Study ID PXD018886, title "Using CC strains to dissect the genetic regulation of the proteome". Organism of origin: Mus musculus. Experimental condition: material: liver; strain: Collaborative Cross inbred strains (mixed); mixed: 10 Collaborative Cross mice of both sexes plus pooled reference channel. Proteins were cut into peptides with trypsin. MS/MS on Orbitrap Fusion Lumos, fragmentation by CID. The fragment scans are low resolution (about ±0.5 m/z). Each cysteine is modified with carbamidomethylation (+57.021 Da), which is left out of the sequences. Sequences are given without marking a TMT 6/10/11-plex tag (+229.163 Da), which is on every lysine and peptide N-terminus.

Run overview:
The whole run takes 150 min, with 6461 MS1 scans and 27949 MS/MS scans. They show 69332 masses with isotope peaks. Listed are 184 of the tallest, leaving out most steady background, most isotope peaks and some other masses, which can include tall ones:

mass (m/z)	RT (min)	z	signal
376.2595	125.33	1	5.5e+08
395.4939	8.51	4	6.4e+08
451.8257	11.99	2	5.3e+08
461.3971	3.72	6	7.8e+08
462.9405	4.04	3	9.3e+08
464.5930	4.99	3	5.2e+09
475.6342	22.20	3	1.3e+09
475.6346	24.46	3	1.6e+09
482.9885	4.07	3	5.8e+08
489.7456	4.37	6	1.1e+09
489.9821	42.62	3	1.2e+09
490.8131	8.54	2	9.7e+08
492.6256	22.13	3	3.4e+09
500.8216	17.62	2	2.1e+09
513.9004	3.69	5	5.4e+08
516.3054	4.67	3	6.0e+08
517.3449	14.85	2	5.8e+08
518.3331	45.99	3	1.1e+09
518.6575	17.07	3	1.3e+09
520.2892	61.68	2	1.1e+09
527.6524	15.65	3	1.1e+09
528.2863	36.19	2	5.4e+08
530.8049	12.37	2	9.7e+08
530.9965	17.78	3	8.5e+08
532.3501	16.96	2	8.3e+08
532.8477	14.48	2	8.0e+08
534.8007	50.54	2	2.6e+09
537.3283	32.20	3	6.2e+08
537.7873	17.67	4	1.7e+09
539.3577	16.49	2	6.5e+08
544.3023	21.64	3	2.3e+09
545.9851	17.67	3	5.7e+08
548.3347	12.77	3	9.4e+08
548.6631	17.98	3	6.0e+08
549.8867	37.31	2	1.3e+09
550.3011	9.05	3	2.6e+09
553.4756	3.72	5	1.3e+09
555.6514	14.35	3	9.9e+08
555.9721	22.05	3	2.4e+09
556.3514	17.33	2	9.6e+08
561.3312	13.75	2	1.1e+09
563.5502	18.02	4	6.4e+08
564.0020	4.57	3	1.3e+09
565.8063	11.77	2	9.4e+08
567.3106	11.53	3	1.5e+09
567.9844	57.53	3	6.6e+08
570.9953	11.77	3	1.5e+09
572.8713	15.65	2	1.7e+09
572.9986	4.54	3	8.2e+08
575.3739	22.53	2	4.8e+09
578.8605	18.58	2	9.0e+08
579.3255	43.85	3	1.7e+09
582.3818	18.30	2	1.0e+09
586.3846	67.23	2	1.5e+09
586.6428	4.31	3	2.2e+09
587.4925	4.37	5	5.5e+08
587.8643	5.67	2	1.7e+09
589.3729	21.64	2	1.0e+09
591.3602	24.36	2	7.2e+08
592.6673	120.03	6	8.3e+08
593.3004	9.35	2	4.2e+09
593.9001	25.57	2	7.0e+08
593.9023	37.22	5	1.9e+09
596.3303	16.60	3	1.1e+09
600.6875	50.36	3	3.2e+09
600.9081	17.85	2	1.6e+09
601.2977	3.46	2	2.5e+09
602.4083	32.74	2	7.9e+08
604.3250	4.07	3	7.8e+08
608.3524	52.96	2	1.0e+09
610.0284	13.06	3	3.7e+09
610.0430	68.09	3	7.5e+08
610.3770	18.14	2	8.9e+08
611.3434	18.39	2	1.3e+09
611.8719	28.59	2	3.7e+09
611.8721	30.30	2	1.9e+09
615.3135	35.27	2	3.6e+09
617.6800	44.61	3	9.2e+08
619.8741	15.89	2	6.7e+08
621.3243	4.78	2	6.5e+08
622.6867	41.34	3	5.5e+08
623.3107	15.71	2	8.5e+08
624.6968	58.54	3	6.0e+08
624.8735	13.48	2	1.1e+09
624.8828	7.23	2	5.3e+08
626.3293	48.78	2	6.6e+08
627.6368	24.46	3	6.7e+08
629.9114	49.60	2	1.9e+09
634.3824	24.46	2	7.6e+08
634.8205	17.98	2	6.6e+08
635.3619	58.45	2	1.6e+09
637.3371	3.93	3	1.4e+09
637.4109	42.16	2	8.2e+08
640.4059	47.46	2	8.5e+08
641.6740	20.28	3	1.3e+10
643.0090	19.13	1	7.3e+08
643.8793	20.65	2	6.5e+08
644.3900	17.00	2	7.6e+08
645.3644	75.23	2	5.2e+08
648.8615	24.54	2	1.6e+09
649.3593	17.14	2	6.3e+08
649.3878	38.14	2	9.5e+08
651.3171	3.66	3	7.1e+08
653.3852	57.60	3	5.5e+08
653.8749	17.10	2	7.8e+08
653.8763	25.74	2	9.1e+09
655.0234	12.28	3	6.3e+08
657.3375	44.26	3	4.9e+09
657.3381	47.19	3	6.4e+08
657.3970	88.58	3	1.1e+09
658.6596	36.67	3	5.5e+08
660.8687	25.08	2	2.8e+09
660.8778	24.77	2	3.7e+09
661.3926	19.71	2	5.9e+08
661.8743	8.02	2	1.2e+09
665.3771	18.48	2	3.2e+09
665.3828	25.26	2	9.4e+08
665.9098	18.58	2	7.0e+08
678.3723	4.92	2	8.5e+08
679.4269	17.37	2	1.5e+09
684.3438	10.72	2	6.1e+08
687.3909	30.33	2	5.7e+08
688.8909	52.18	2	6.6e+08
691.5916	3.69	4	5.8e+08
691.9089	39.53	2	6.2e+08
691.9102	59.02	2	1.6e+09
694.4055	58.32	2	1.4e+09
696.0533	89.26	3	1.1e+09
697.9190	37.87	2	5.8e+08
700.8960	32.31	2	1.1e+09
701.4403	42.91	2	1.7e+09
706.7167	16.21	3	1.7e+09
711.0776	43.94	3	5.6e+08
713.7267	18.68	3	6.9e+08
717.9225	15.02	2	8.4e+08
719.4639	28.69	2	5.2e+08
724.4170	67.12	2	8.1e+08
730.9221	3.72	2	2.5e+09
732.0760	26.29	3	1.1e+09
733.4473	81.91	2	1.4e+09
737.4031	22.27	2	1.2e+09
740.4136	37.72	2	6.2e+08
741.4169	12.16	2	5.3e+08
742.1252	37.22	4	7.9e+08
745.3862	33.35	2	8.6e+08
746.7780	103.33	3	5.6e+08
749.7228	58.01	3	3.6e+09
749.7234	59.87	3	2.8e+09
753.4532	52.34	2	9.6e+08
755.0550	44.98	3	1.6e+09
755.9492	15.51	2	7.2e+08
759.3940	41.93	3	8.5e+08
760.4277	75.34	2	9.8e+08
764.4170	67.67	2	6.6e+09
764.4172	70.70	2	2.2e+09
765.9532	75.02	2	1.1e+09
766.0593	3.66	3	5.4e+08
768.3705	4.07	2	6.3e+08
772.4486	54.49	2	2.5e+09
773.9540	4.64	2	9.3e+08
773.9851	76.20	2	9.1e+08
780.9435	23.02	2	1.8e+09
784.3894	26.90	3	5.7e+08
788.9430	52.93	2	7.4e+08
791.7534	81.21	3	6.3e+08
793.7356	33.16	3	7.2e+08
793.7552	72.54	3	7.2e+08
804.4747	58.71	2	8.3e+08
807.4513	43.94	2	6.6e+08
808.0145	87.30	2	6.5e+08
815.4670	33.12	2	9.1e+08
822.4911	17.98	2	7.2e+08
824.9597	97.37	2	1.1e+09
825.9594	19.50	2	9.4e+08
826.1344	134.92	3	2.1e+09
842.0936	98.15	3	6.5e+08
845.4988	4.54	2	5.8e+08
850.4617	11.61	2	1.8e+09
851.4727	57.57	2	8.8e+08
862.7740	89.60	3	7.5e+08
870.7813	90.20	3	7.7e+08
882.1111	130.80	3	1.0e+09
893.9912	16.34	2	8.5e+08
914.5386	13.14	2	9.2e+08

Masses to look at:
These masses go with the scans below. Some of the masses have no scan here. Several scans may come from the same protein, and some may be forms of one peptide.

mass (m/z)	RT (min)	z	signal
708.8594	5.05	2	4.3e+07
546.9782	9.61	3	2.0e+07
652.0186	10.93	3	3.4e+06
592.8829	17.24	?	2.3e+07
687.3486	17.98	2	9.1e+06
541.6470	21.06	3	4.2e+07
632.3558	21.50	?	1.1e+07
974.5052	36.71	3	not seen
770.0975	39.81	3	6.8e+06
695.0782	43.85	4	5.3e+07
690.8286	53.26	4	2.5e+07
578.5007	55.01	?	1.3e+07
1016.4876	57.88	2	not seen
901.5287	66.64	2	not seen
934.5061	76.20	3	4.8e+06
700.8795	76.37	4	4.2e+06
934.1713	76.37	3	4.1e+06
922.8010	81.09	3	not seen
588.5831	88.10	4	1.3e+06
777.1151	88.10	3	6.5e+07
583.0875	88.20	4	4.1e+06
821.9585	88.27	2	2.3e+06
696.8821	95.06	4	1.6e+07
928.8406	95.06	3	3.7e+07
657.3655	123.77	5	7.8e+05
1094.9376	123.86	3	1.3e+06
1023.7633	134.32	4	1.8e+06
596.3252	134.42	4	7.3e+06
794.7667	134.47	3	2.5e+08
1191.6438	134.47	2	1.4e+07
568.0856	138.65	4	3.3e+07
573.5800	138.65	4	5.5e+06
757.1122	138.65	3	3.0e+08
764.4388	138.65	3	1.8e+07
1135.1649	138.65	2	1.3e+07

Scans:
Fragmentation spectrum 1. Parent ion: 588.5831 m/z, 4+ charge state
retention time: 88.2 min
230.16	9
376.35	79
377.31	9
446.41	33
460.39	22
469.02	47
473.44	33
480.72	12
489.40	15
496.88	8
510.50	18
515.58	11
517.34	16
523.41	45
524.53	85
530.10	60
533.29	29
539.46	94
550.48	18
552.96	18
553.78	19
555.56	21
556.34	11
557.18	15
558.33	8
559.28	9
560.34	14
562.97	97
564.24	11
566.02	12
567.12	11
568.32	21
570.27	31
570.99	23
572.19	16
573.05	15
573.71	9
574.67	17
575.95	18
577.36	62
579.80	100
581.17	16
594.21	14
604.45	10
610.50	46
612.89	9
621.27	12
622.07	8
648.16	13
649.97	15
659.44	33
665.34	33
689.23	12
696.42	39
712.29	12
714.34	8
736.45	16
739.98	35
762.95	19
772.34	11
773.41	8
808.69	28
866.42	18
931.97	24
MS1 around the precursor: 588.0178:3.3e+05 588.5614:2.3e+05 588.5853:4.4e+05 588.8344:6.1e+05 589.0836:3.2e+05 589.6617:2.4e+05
ID: LVGSQLTQALESHAAAFK + a sodium ion in place of a proton (+21.982 Da) (site open)
Confidence: 0.90
Protein: Mannosyl-oligosaccharide glucosidase (Mogs, Q80UM7)
Assignments:
376.35: y1
523.41: y2
665.34: y4
736.45: y5
612.89: y9++
762.95: y12++
714.34: b5
621.27: b10++
696.42: b11++
739.98: b12++
808.69: b13++
568.32: b4-H2O
377.31: y1 M+1

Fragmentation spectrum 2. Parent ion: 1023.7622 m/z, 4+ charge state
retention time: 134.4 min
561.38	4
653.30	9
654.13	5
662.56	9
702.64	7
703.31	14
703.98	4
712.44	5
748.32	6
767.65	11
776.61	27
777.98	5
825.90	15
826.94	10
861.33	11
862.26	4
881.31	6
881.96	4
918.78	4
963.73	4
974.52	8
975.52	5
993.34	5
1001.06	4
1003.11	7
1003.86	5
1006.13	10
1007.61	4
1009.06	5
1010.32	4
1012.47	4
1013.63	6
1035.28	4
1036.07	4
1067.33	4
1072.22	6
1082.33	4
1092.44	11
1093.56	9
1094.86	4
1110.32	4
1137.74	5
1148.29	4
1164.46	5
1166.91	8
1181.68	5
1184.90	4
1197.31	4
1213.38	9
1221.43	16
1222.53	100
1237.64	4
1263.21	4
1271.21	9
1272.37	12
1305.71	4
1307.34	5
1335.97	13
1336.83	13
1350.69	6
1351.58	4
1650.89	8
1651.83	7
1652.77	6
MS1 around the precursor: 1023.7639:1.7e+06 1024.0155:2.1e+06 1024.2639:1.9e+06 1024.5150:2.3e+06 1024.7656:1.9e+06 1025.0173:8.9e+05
ID: ASATGMIIM(+15.99)DSVEVPEENVLPNVSSLAGPFGCLNTAR
Confidence: 0.90
Protein: Glutaryl-CoA dehydrogenase, mitochondrial (Gcdh, Q60759)
Assignments:
1092.44: y10
1221.43: y23++
1271.21: y24++
1335.97: y25++
748.32: b6
861.33: b7
974.52: b8
662.56: b11++
776.61: b13++
1650.89: b14
825.90: b14++
1272.37: b22++
862.26: b7 M+1
975.52: b8 M+1
1651.83: b14 M+1

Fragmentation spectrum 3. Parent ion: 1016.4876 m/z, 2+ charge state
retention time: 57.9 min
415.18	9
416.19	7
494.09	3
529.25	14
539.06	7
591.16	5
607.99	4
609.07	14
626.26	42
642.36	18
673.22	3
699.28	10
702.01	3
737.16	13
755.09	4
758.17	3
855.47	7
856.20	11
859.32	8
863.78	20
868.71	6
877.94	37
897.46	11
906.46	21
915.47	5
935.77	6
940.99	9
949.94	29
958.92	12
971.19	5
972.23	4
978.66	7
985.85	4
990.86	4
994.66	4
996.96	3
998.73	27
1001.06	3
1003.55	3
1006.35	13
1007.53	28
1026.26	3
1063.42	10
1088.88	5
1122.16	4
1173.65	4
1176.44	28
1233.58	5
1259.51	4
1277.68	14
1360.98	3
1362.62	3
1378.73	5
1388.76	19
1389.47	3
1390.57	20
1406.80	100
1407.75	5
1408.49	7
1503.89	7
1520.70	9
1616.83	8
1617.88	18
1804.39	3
ID: GELLGCFGLTEPNHGSD
Confidence: 0.99
Protein: Glutaryl-CoA dehydrogenase, mitochondrial (Gcdh, Q60759)
Assignments:
415.18: y4
626.26: y6
755.09: y7
856.20: y8
1026.26: y10
1173.65: y11
1390.57: y13
1616.83: y15
642.36: b4
699.28: b5
859.32: b6
1006.35: b7
1063.42: b8
1176.44: b9
1277.68: b10
1406.80: b11
1503.89: b12
1617.88: b13
877.94: b14++
906.46: b15++
949.94: b16++
609.07: y6-NH3
737.16: y7-H2O
1259.51: b10-H2O
1388.76: b11-H2O
978.66: a7
1378.73: a11
529.25: y5 or b3
1007.53: parent-H2O++
1407.75: b11 M+1

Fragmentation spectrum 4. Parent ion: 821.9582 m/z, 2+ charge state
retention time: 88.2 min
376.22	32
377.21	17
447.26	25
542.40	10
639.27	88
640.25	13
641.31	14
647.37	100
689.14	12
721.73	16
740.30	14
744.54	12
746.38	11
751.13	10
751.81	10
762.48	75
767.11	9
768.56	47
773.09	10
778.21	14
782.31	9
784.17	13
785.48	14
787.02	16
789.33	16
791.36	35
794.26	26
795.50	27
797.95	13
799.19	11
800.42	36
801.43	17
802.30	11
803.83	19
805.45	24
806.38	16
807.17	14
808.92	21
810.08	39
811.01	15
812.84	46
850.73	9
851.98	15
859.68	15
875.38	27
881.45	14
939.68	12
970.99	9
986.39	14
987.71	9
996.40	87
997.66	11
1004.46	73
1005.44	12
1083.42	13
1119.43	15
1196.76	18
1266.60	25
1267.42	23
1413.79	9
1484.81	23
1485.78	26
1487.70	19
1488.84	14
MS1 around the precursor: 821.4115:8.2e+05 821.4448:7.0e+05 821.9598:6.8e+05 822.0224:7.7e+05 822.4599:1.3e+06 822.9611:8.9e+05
ID: FFDELDSIAK
Confidence: 0.99
Protein: Transitional endoplasmic reticulum ATPase (Vcp, Q01853)
Assignments:
376.22: y1
447.26: y2
647.37: y4
762.48: y5
875.38: y6
1004.46: y7
1119.43: y8
1266.60: y9
377.21: b1
639.27: b3
881.45: b5
996.40: b6
1083.42: b7
542.40: y3-H2O
740.30: a4
812.84: parent-H2O++
640.25: b3 M+1
1005.44: y7 M+1
1267.42: y9 M+1

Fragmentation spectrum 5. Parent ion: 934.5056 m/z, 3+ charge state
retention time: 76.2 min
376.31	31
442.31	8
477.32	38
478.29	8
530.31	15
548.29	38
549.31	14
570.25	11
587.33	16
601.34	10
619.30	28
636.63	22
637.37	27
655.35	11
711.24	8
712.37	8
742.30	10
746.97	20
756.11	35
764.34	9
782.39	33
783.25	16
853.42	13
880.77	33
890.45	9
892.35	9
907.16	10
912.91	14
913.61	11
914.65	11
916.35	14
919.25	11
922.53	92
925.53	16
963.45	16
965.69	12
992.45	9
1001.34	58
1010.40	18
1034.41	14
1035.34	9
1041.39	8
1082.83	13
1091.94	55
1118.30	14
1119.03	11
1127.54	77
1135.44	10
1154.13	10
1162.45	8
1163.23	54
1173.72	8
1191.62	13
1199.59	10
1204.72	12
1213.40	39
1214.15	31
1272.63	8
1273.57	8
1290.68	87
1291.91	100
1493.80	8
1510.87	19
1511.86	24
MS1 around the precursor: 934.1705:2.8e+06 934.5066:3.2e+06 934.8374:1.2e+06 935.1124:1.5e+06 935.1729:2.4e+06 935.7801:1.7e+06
ID: LVNVSSM(+15.99)GGTVPLQMTSAYAATK selected as M+1
Confidence: 0.95
Protein: Estradiol 17-beta-dehydrogenase 2 (Hsd17b2, P51658)
Assignments:
376.31: y1
477.32: y2
548.29: y3
619.30: y4
782.39: y5
853.42: y6
1041.39: y8
1510.87: y12
756.11: y12++
912.91: y16++
442.31: b2
655.35: b4
1191.62: b10
1290.68: b11
880.77: b15++
1010.40: b18++
1091.94: b19++
1127.54: b20++
1162.45: b21++
1213.40: b22++
530.31: y3-H2O
601.34: y4-H2O
1272.63: b11-H2O
965.69: b17-H2O++
1001.34: b18-H2O++
1082.83: b19-H2O++
1118.30: b20-H2O++
478.29: y2 M+1
549.31: y3 M+1
783.25: y5 M+1

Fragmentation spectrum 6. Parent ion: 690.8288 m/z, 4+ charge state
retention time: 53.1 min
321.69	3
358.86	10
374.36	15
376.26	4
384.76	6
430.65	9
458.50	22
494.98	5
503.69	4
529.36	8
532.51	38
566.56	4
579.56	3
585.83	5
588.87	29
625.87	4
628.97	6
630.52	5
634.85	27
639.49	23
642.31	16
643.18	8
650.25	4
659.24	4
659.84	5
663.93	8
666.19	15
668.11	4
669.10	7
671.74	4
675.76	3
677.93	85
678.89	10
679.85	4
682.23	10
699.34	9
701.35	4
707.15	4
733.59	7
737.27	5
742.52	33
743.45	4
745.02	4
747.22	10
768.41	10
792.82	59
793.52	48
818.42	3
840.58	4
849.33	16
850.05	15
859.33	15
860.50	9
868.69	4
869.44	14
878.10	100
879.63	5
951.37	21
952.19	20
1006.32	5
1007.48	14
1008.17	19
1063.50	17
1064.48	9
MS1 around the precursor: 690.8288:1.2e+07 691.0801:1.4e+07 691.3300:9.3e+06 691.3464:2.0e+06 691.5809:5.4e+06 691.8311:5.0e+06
Compared with scan 3, this peptide measures about 728.33 Da heavier. The peaks in common include scan 3's b4, b5, b6 and b8.
ID: GELLGCFGLTEPNHGSDPGGMETR
Confidence: 0.99
Protein: Glutaryl-CoA dehydrogenase, mitochondrial (Gcdh, Q60759)
Assignments:
650.25: y6
747.22: y7
374.36: y7++
677.93: y13++
742.52: y14++
792.82: y15++
849.33: y16++
951.37: y18++
634.85: y18+++
529.36: b3
642.31: b4
699.34: b5
859.33: b6
1063.50: b8
532.51: b8++
588.87: b9++
639.49: b10++
1007.48: b17++
878.10: b14++ or y17++
643.18: b4 M+1
860.50: b6 M+1
1064.48: b8 M+1

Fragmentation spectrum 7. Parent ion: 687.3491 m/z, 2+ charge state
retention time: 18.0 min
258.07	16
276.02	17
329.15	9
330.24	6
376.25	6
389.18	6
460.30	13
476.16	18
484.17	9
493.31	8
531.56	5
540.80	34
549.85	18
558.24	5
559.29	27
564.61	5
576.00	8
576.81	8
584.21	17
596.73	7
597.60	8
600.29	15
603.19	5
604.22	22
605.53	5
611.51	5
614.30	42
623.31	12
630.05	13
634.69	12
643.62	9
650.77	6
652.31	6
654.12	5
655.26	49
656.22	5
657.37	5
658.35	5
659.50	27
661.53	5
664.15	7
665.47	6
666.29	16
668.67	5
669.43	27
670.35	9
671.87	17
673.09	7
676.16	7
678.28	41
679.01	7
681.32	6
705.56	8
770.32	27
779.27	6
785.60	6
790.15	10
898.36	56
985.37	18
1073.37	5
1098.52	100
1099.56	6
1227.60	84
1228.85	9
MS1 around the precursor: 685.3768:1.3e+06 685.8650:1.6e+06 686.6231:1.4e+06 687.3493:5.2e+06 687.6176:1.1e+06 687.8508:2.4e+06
ID: AGPEWQSLEQ
Confidence: 0.99
Protein: Beta-ureidopropionase (Upb1, Q8VC97)
Assignments:
276.02: y2
389.18: y3
476.16: y4
604.22: y5
790.15: y6
1073.37: y9
584.21: b4
770.32: b5
898.36: b6
985.37: b7
1098.52: b8
1227.60: b9
258.07: y2-H2O
678.28: parent-H2O++
1099.56: b8 M+1

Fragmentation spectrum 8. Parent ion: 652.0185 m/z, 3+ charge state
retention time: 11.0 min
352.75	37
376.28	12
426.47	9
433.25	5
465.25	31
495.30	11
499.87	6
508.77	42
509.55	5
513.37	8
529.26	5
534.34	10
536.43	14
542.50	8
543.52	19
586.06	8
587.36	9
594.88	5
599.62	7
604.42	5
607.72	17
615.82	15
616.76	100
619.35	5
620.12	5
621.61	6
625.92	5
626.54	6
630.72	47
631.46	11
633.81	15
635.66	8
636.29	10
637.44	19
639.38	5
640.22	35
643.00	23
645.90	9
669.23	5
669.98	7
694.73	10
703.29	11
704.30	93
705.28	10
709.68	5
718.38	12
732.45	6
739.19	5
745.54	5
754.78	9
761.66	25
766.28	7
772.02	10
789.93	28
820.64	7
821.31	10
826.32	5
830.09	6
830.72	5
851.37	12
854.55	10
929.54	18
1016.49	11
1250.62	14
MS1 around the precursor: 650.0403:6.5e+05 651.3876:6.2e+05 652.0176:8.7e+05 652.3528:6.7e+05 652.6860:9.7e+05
ID: SIVTAEVSSM(+15.99)PACK
Confidence: 0.99
Protein: Trafficking protein particle complex subunit 6B (Trappc6b, Q9D289)
Assignments:
376.28: y1
536.43: y2
704.30: y4
352.75: y4++
851.37: y5
426.47: y5++
513.37: y7++
529.26: b3
929.54: b7
465.25: b7++
1016.49: b8
508.77: b8++
1250.62: b10
625.92: b10++
789.93: b13++
499.87: b8-H2O++
543.52: b9-H2O++
616.76: b10-H2O++
705.28: y4 M+1

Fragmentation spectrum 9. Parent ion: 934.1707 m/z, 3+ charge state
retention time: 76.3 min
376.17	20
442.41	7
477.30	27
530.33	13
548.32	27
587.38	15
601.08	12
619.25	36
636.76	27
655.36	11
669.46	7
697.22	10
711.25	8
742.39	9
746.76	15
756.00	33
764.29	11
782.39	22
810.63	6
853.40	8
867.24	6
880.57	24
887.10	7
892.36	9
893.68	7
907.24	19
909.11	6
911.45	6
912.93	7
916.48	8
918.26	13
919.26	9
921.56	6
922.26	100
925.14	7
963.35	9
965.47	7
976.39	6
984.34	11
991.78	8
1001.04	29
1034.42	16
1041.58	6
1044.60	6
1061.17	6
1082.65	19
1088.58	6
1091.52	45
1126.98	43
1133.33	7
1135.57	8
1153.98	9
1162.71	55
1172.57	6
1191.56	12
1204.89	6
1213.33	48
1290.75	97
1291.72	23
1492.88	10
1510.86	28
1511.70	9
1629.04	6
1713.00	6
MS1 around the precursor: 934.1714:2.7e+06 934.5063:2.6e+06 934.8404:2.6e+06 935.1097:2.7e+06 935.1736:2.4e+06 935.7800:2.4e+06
ID: LVNVSSM(+15.99)GGTVPLQMTSAYAATK
Confidence: 0.99
Protein: Estradiol 17-beta-dehydrogenase 2 (Hsd17b2, P51658)
Assignments:
376.17: y1
477.30: y2
548.32: y3
619.25: y4
782.39: y5
853.40: y6
1041.58: y8
1172.57: y9
1510.86: y12
756.00: y12++
912.93: y16++
442.41: b2
655.36: b4
742.39: b5
976.39: b7
1191.56: b10
1290.75: b11
1629.04: b14
880.57: b15++
1091.52: b19++
1126.98: b20++
1162.71: b21++
1213.33: b22++
530.33: y3-H2O
764.29: y5-H2O
636.76: b11-H2O++
922.26: b16-H2O++
965.47: b17-H2O++
1001.04: b18-H2O++
1082.65: b19-H2O++
1291.72: b11 M+1
1511.70: y12 M+1

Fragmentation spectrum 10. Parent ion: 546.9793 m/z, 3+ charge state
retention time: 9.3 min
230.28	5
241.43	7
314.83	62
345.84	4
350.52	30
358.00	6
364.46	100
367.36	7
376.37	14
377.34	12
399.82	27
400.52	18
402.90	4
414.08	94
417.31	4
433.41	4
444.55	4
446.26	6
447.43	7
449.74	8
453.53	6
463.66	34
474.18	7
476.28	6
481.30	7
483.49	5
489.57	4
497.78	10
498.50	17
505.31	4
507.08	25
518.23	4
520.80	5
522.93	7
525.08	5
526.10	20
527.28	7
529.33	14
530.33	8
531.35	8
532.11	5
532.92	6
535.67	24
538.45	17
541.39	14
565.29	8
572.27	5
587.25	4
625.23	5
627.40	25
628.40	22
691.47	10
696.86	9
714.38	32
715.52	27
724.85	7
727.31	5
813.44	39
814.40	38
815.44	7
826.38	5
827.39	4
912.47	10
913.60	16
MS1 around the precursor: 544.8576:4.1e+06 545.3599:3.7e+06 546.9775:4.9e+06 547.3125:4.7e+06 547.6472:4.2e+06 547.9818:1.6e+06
ID: HNM(+15.99)VVVSPILER
Confidence: 0.99
Protein: Beta-ureidopropionase (Upb1, Q8VC97)
Assignments:
417.31: y3
530.33: y4
627.40: y5
714.38: y6
813.44: y7
912.47: y8
481.30: b2
314.83: b3++
727.31: b4
364.46: b4++
826.38: b5
414.08: b5++
463.66: b6++
507.08: b7++

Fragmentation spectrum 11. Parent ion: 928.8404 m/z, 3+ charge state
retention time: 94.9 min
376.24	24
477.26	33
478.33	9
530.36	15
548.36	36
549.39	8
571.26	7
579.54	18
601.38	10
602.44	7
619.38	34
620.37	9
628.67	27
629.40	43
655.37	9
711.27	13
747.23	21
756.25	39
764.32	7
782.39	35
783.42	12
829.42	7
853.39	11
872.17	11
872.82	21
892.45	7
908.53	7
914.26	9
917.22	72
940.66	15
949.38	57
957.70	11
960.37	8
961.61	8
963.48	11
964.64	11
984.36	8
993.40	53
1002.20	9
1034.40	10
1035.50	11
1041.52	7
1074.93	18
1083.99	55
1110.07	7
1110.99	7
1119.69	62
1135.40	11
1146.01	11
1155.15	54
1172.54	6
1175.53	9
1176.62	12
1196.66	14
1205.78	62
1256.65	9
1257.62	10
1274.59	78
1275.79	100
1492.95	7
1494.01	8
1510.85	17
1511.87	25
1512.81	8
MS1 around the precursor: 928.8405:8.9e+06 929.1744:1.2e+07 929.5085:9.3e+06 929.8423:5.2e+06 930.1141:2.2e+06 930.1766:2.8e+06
Compared with scan 9, this peptide measures about 15.99 Da lighter. Shared peaks include scan 9's y3, y4, y5, y6, y8, y9, y12 and y12++. Moved by the same mass, divided by the ion's charge: scan 9's b7 to 960.37, b10 to 1175.53, b11 to 1274.59, b15++ to 872.82, b19++ to 1083.99.
ID: LVNVSSMGGTVPLQMTSAYAATK
Confidence: 0.99
Protein: Estradiol 17-beta-dehydrogenase 2 (Hsd17b2, P51658)
Assignments:
376.24: y1
477.26: y2
548.36: y3
619.38: y4
782.39: y5
853.39: y6
940.66: y7
1041.52: y8
1172.54: y9
1510.85: y12
756.25: y12++
655.37: b4
829.42: b6
960.37: b7
1175.53: b10
1274.59: b11
872.82: b15++
1002.20: b18++
1083.99: b19++
530.36: y3-H2O
601.38: y4-H2O
764.32: y5-H2O
1256.65: b11-H2O
914.26: b16-H2O++
957.70: b17-H2O++
1110.07: b20-H2O++
478.33: y2 M+1
549.39: y3 M+1
620.37: y4 M+1
783.42: y5 M+1

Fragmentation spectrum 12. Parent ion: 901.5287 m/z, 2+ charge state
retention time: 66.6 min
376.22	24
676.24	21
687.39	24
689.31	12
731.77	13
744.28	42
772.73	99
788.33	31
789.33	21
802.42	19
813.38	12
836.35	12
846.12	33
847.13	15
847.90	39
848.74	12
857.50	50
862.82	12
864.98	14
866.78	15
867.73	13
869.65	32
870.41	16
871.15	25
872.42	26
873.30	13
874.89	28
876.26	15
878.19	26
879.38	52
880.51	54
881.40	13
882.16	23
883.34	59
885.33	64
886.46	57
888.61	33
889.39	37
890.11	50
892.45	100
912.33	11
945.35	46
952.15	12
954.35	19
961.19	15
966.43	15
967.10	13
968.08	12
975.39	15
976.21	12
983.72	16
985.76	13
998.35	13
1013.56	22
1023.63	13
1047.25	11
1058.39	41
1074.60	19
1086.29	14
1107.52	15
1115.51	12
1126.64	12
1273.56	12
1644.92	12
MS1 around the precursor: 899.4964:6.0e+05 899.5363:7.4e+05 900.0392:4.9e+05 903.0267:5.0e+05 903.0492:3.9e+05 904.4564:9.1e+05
ID: EMGELGVLGPTIK
Confidence: 0.99
Protein: Glutaryl-CoA dehydrogenase, mitochondrial (Gcdh, Q60759)
Assignments:
376.22: y1
687.39: y4
744.28: y5
857.50: y6
1013.56: y8
1126.64: y9
676.24: b4
846.12: b6
945.35: b7
1058.39: b8
1115.51: b9
892.45: parent-H2O++
847.13: b6 M+1

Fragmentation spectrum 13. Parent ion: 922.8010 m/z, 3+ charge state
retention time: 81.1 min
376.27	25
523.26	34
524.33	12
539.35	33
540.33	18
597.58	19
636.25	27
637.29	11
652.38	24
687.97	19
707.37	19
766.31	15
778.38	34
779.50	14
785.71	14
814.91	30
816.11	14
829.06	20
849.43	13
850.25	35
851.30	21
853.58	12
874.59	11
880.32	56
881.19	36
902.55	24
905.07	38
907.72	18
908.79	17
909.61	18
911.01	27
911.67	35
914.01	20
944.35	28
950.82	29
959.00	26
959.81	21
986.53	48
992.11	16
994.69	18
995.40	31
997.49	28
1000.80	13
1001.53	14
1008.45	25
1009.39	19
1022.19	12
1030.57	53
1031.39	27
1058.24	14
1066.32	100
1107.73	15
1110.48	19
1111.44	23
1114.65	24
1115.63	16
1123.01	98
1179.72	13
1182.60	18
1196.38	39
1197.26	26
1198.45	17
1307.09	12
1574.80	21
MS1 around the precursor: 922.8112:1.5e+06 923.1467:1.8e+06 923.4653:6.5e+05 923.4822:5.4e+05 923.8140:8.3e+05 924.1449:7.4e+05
ID: THSYGTAAMGCVYMGTAAALFK
Confidence: 0.90
Protein: NADH dehydrogenase [ubiquinone] 1 alpha subcomplex subunit 11 (Ndufa11, Q9D8B4)
Assignments:
376.27: y1
523.26: y2
636.25: y3
707.37: y4
778.38: y5
849.43: y6
814.91: b13++
880.32: b14++
995.40: b17++
1030.57: b18++
1066.32: b19++
1123.01: b20++
1196.38: b21++
524.33: y2 M+1
637.29: y3 M+1
779.50: y5 M+1

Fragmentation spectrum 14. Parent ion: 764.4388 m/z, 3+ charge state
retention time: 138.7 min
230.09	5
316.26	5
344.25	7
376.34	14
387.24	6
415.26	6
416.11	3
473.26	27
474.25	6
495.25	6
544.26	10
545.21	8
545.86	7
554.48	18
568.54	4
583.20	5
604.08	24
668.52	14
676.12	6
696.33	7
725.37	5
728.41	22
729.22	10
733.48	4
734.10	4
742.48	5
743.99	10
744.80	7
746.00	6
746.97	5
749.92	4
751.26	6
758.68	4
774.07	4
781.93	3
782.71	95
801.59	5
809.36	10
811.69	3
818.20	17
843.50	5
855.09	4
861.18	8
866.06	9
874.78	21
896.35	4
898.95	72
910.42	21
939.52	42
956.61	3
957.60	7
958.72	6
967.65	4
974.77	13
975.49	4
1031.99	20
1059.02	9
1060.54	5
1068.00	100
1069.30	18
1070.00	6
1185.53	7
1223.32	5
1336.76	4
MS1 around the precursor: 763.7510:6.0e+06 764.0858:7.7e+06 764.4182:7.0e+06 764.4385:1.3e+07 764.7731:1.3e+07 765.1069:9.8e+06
ID: NAPAIIFIDELDAIAPK plus a sodium ion in place of a proton (+21.982 Da), site not determined
Confidence: 0.90
Protein: Transitional endoplasmic reticulum ATPase (Vcp, Q01853)
Assignments:
376.34: y1
473.26: y2
544.26: y3
728.41: y5
843.50: y6
855.09: y13++
974.77: y16++
344.25: b1
415.26: b2
583.20: b4
696.33: b5
809.36: b6
604.08: b9++
782.71: b12++
818.20: b13++
874.78: b14++
910.42: b15++
495.25: b3-NH3
387.24: a2
668.52: y10++ or b10++
939.52: y15++ or y7-NH3
474.25: y2 M+1
729.22: y5 M+1

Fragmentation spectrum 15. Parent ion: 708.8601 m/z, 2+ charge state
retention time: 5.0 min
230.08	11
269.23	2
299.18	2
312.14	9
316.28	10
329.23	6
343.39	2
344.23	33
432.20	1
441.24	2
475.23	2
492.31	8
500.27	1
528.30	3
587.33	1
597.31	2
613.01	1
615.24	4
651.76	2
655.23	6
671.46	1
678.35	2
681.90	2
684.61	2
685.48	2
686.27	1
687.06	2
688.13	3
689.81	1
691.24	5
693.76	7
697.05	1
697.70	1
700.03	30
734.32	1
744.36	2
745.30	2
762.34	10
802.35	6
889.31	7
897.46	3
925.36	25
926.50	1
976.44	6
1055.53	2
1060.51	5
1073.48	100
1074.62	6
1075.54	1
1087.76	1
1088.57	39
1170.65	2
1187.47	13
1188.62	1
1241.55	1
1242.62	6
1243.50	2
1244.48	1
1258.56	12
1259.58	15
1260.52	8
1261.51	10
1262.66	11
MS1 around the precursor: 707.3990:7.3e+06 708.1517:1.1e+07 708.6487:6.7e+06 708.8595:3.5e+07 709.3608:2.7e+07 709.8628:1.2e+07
ID: NPSSFYYPGR
Confidence: 0.99
Protein: Estradiol 17-beta-dehydrogenase 2 (Hsd17b2, P51658)
Assignments:
329.23: y3
492.31: y4
655.23: y5
802.35: y6
889.31: y7
976.44: y8
1073.48: y9
344.23: b1
528.30: b3
615.24: b4
762.34: b5
925.36: b6
1088.57: b7
1242.62: b9
312.14: y3-NH3
475.23: y4-NH3
745.30: b5-NH3
316.28: a1
897.46: a6
1060.51: a7
700.03: parent-H2O++
926.50: b6 M+1
1074.62: y9 M+1
1243.50: b9 M+1

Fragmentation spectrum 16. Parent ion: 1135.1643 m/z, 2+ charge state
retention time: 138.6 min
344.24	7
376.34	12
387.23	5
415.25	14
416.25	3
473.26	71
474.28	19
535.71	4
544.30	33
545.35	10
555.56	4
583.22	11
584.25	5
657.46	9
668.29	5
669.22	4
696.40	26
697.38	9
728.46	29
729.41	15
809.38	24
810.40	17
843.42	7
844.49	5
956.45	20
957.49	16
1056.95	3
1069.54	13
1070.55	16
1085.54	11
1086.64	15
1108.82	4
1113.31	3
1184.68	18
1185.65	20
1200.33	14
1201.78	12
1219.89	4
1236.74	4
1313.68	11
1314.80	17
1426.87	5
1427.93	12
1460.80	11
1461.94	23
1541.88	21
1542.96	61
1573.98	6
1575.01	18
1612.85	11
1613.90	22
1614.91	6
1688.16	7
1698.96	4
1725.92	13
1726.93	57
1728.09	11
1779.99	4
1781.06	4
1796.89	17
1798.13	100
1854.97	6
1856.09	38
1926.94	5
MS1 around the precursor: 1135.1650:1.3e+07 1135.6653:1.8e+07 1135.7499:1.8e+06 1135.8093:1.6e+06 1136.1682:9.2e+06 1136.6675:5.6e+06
Compared with scan 14, the neutral mass is about 21.98 Da lighter. Recurring here: that scan's b4, b5, b6, y1, y2, y3, y5 and y6.
ID: NAPAIIFIDELDAIAPK
Confidence: 0.99
Protein: Transitional endoplasmic reticulum ATPase (Vcp, Q01853)
Assignments:
376.34: y1
473.26: y2
544.30: y3
657.46: y4
728.46: y5
843.42: y6
1085.54: y8
1200.33: y9
1460.80: y11
1573.98: y12
1854.97: y15
344.24: b1
415.25: b2
583.22: b4
696.40: b5
809.38: b6
1069.54: b8
1184.68: b9
1426.87: b11
1541.88: b12
1612.85: b13
1725.92: b14
1796.89: b15
1779.99: b15-NH3
387.23: a2
668.29: a5
956.45: y7 or b7
1313.68: y10 or b10
416.25: b2 M+1
474.28: y2 M+1
545.35: y3 M+1
584.25: b4 M+1
697.38: b5 M+1
729.41: y5 M+1
1781.06: b15-NH3 M+1

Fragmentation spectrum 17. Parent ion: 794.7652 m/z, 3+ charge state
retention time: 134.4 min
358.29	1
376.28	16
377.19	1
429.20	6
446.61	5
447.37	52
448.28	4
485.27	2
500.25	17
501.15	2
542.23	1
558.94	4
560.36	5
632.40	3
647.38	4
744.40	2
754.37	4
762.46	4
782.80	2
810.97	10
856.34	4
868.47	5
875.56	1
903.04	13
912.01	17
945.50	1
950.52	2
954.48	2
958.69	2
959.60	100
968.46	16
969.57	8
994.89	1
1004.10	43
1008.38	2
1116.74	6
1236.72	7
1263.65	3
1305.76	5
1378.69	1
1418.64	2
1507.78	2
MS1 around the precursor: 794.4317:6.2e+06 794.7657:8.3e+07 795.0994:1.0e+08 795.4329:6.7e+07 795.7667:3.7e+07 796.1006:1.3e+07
Relative to scan 4, this peptide measures about 739.37 Da heavier. Shared peaks include scan 4's y1, y2, y4, y5 and y6. Shifted by that mass: that scan's b1 to 1116.74 (b8 here), b3 to 1378.69 (b10 here).
ID: QAAPCVLFFDELDSIAK
Confidence: 0.99
Protein: Transitional endoplasmic reticulum ATPase (Vcp, Q01853)
Assignments:
376.28: y1
447.37: y2
647.38: y4
762.46: y5
875.56: y6
429.20: b2
500.25: b3
856.34: b6
485.27: b7++
1116.74: b8
558.94: b8++
1263.65: b9
632.40: b9++
1378.69: b10
1507.78: b11
754.37: b11++
810.97: b12++
868.47: b13++
912.01: b14++
1004.10: b16++
744.40: y5-H2O
903.04: b14-H2O++
959.60: b15-H2O++
968.46: b15++ or y15-H2O++
377.19: y1 M+1
448.28: y2 M+1
501.15: b3 M+1

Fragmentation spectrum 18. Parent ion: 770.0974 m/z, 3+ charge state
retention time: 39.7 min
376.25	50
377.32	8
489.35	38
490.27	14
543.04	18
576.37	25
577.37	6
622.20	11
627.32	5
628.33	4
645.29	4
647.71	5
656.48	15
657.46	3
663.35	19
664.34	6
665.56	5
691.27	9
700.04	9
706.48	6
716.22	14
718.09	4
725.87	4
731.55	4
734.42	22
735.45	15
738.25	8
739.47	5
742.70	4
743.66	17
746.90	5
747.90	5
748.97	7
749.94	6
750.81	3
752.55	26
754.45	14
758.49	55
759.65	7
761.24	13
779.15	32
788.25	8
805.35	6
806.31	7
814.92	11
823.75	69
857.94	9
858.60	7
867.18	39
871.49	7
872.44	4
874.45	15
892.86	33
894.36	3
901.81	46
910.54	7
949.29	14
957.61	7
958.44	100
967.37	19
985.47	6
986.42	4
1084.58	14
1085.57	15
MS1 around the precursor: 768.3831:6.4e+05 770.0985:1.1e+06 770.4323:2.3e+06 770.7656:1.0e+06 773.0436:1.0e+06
ID: ELATNLNVGTSSSAASSLK
Confidence: 0.99
Protein: AT-rich interactive domain-containing protein 1A (Arid1a, A2BH40) (or a close relative)
Assignments:
376.25: y1
489.35: y2
576.37: y3
663.35: y4
734.42: y5
758.49: b5
871.49: b6
985.47: b7
1084.58: b8
622.20: b10++
752.55: b13++
823.75: b15++
867.18: b16++
656.48: b11-H2O++
700.04: b12-H2O++
779.15: b14-H2O++
857.94: b16-H2O++
874.45: y7-H2O or y16-H2O++
377.32: y1 M+1
490.27: y2 M+1
577.37: y3 M+1
664.34: y4 M+1
759.65: b5 M+1
872.44: b6 M+1
986.42: b7 M+1

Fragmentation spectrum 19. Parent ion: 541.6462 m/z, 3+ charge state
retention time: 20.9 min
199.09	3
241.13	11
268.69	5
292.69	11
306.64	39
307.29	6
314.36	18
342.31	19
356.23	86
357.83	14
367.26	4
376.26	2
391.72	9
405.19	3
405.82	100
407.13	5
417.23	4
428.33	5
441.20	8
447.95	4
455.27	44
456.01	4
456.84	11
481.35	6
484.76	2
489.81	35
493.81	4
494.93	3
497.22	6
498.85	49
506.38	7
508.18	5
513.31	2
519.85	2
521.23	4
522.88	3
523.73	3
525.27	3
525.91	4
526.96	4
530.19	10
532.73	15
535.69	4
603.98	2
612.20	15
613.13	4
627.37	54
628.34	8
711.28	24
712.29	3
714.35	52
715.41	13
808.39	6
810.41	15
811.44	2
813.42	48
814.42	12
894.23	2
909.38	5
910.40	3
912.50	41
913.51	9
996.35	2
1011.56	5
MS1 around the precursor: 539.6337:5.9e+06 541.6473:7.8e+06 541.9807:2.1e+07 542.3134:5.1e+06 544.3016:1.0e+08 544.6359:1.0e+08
Against scan 10, the neutral mass is about 16.00 Da lighter. Recurring here: scan 10's b2, y3, y4, y5, y6, y7 and y8. Moved by the same mass, divided by the ion's charge: scan 10's b3++ to 306.64, b4 to 711.28, b4++ to 356.23, b5 to 810.41, b5++ to 405.82.
ID: HNMVVVSPILER
Confidence: 0.99
Protein: Beta-ureidopropionase (Upb1, Q8VC97)
Assignments:
417.23: y3
530.19: y4
627.37: y5
314.36: y5++
714.35: y6
357.83: y6++
813.42: y7
407.13: y7++
912.50: y8
456.84: y8++
1011.56: y9
506.38: y9++
367.26: b1
481.35: b2
241.13: b2++
612.20: b3
306.64: b3++
711.28: b4
356.23: b4++
810.41: b5
405.82: b5++
909.38: b6
455.27: b6++
498.85: b7++
603.98: b9++
489.81: b7-H2O++
613.13: b3 M+1
628.34: y5 M+1
712.29: b4 M+1
715.41: y6 M+1
811.44: b5 M+1
814.42: y7 M+1
910.40: b6 M+1
913.51: y8 M+1

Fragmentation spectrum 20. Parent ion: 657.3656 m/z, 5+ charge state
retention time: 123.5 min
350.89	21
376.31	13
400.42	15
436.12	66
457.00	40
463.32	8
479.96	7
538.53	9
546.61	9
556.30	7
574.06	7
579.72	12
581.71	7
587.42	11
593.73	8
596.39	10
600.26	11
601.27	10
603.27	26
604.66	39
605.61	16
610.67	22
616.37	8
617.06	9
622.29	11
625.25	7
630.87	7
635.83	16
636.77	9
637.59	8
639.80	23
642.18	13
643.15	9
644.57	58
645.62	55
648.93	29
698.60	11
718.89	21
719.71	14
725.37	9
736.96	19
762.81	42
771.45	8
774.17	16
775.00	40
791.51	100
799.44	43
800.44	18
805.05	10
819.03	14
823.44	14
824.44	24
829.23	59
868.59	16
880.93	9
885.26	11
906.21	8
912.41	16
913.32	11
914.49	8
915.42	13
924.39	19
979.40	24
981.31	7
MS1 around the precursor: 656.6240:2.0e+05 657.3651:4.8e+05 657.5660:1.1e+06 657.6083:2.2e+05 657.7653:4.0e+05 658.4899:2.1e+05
ID: PLYPVIYDSNGVVLSMPPIINGNHSK
Confidence: 0.99
Protein: Phenylalanine--tRNA ligase beta subunit (Farsb, Q9WUA2)
Assignments:
376.31: y1
463.32: y2
600.26: y3
771.45: y5
556.30: y8++
819.03: y13++
868.59: y14++
791.51: y20+++
829.23: y21+++
603.27: b3
799.44: b5
457.00: b6++
800.44: b5 M+1

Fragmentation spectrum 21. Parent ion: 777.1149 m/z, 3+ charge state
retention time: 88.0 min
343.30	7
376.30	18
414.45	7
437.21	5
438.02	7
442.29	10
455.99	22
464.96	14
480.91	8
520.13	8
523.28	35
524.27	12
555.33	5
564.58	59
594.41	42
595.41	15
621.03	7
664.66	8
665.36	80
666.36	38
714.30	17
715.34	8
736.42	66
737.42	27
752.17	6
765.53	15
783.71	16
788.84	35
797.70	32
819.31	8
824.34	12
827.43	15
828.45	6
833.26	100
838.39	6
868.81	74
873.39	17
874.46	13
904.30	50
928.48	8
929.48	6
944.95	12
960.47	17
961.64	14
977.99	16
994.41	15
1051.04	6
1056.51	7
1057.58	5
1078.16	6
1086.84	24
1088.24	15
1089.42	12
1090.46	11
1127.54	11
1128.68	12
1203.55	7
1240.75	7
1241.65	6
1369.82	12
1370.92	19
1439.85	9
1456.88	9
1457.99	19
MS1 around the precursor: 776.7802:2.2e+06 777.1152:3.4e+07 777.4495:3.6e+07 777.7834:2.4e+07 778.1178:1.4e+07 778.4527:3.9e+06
Compared with scan 1, the neutral mass is about 21.98 Da lighter. Recurring here: scan 1's b5, b10++, y1, y2, y4 and y5. Moved by the same mass, divided by the ion's charge: scan 1's b13++ to 797.70, y12++ to 752.17.
ID: LVGSQLTQALESHAAAFK
Confidence: 0.99
Protein: Mannosyl-oligosaccharide glucosidase (Mogs, Q80UM7)
Assignments:
376.30: y1
523.28: y2
594.41: y3
665.36: y4
736.42: y5
873.39: y6
437.21: y6++
960.47: y7
480.91: y7++
752.17: y12++
944.95: y16++
994.41: y17++
343.30: b1
442.29: b2
714.30: b5
827.43: b6
928.48: b7
464.96: b7++
1056.51: b8
1127.54: b9
564.58: b9++
1240.75: b10
621.03: b10++
1369.82: b11
1456.88: b12
797.70: b13++
833.26: b14++
868.81: b15++
904.30: b16++
977.99: b17++
555.33: b9-H2O++
788.84: b13-H2O++ or b13-NH3++
524.27: y2 M+1
595.41: y3 M+1
666.36: y4 M+1
715.34: b5 M+1
737.42: y5 M+1
828.45: b6 M+1
929.48: b7 M+1
1057.58: b8 M+1
1241.65: b10 M+1

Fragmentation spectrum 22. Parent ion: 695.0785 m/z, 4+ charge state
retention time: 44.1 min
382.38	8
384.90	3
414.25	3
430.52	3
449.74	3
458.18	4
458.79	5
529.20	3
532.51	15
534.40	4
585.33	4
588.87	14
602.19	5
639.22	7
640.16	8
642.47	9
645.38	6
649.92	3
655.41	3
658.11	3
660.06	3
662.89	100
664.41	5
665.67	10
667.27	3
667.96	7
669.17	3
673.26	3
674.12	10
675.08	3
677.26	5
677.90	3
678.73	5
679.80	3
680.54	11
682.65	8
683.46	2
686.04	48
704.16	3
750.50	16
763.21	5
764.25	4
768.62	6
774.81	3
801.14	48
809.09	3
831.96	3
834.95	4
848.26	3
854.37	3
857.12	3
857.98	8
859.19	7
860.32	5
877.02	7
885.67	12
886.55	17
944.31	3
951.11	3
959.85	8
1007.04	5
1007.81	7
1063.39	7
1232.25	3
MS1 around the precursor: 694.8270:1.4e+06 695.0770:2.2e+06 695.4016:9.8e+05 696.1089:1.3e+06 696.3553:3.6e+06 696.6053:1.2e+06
ID: GELLGCFGLTEPNHGSDPGGM(+15.99)ETR selected as M+1
Confidence: 0.75
Alternatives: GELLGCFGLTEPNHGSDP(+15.99)GGMETR selected as M+1 [0.15]
The fragments leave the site open.
Protein: Glutaryl-CoA dehydrogenase, mitochondrial (Gcdh, Q60759)
Assignments (first sequence):
763.21: y7
686.04: y13++
750.50: y14++
801.14: y15++
885.67: y17++
959.85: y18++
640.16: y18+++
529.20: b3
642.47: b4
1063.39: b8
588.87: b9++

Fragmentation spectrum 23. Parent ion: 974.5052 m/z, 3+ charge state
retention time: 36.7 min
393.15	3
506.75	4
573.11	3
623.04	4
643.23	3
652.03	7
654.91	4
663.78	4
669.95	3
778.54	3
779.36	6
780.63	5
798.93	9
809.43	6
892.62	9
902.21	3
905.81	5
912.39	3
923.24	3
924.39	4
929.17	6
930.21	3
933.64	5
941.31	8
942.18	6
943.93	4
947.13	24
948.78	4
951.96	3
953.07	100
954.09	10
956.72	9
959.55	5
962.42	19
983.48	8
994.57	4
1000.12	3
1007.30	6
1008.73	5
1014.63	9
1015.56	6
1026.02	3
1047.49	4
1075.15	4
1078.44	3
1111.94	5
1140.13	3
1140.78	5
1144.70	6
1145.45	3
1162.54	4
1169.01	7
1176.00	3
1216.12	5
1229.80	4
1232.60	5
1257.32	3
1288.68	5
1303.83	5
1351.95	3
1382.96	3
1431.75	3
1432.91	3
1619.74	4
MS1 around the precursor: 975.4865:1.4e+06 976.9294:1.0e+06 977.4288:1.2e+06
ID: HAM(+15.99)NLEAVNTYEGTHDIHALILGR selected as M+1
Confidence: 0.98
Protein: Glutaryl-CoA dehydrogenase, mitochondrial (Gcdh, Q60759)
Assignments:
779.36: y7
892.62: y8
1144.70: y10
652.03: y12++
1431.75: y13
941.31: b6
506.75: b7++
1014.63: b16++
1140.13: b18++
1288.68: b21++
924.39: b6-NH3
942.18: b6 M+1
1432.91: y13 M+1

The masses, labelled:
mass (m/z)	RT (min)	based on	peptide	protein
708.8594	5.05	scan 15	NPSSFYYPGR	Hsd17b2
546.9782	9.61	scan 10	HNM(+15.99)VVVSPILER	Upb1
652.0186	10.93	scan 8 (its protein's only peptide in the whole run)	SIVTAEVSSM(+15.99)PACK	Trappc6b (rests on one peptide)
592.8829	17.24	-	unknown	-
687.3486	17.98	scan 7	AGPEWQSLEQ	Upb1
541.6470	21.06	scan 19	HNMVVVSPILER	Upb1
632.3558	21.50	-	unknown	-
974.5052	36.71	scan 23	HAM(+15.99)NLEAVNTYEGTHDIHALILGR selected as M+1	Gcdh
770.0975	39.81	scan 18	ELATNLNVGTSSSAASSLK	Arid1a (or a close relative)
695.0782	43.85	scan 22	GELLGCFGLTEPNHGSDPGGM(+15.99)ETR selected as M+1 (site uncertain)	Gcdh
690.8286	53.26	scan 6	GELLGCFGLTEPNHGSDPGGMETR	Gcdh
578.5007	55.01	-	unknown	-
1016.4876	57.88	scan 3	GELLGCFGLTEPNHGSD	Gcdh
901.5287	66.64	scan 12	EMGELGVLGPTIK	Gcdh
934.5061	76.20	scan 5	LVNVSSM(+15.99)GGTVPLQMTSAYAATK selected as M+1	Hsd17b2
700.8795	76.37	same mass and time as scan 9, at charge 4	LVNVSSM(+15.99)GGTVPLQMTSAYAATK	Hsd17b2
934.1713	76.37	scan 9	LVNVSSM(+15.99)GGTVPLQMTSAYAATK	Hsd17b2
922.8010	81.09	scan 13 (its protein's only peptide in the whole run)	THSYGTAAMGCVYMGTAAALFK	Ndufa11 (rests on one peptide)
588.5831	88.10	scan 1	LVGSQLTQALESHAAAFK plus a sodium ion in place of a proton (+21.982 Da), site not determined	Mogs
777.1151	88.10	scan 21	LVGSQLTQALESHAAAFK	Mogs
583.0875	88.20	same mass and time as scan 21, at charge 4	LVGSQLTQALESHAAAFK	Mogs
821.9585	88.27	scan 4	FFDELDSIAK	Vcp
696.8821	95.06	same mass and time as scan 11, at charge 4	LVNVSSMGGTVPLQMTSAYAATK	Hsd17b2
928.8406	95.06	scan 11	LVNVSSMGGTVPLQMTSAYAATK	Hsd17b2
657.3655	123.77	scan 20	PLYPVIYDSNGVVLSMPPIINGNHSK	Farsb
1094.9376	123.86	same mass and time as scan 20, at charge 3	PLYPVIYDSNGVVLSMPPIINGNHSK	Farsb
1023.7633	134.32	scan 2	ASATGMIIM(+15.99)DSVEVPEENVLPNVSSLAGPFGCLNTAR	Gcdh
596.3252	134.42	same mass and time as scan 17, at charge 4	QAAPCVLFFDELDSIAK	Vcp
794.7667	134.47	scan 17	QAAPCVLFFDELDSIAK	Vcp
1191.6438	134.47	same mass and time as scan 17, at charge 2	QAAPCVLFFDELDSIAK	Vcp
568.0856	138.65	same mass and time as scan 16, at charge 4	NAPAIIFIDELDAIAPK	Vcp
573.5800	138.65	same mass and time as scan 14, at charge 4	NAPAIIFIDELDAIAPK with a sodium ion in place of a proton (+21.982 Da) (unlocalised)	Vcp
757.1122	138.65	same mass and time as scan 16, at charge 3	NAPAIIFIDELDAIAPK	Vcp
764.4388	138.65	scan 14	NAPAIIFIDELDAIAPK plus a sodium ion in place of a proton (+21.982 Da), site not determined	Vcp
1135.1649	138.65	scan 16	NAPAIIFIDELDAIAPK	Vcp

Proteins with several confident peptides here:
- Scans 2, 3, 6, 12, 22 and 23: 5 peptides of Glutaryl-CoA dehydrogenase, mitochondrial (Gcdh, Q60759). These scans cover residues 99-111, 171-194, 258-294 and 403-426 of its 438 residues.
- Scans 4, 14, 16 and 17: 3 peptides of Transitional endoplasmic reticulum ATPase (Vcp, Q01853). These scans cover residues 296-312 and 568-584 of its 806 residues.
- Scans 5, 9, 11 and 15: 2 peptides of Estradiol 17-beta-dehydrogenase 2 (Hsd17b2, P51658). These scans cover residues 215-237 and 334-343 of its 381 residues.
- Scans 7, 10 and 19: 2 peptides of Beta-ureidopropionase (Upb1, Q8VC97). These scans cover residues 2-11 and 158-169 of its 393 residues.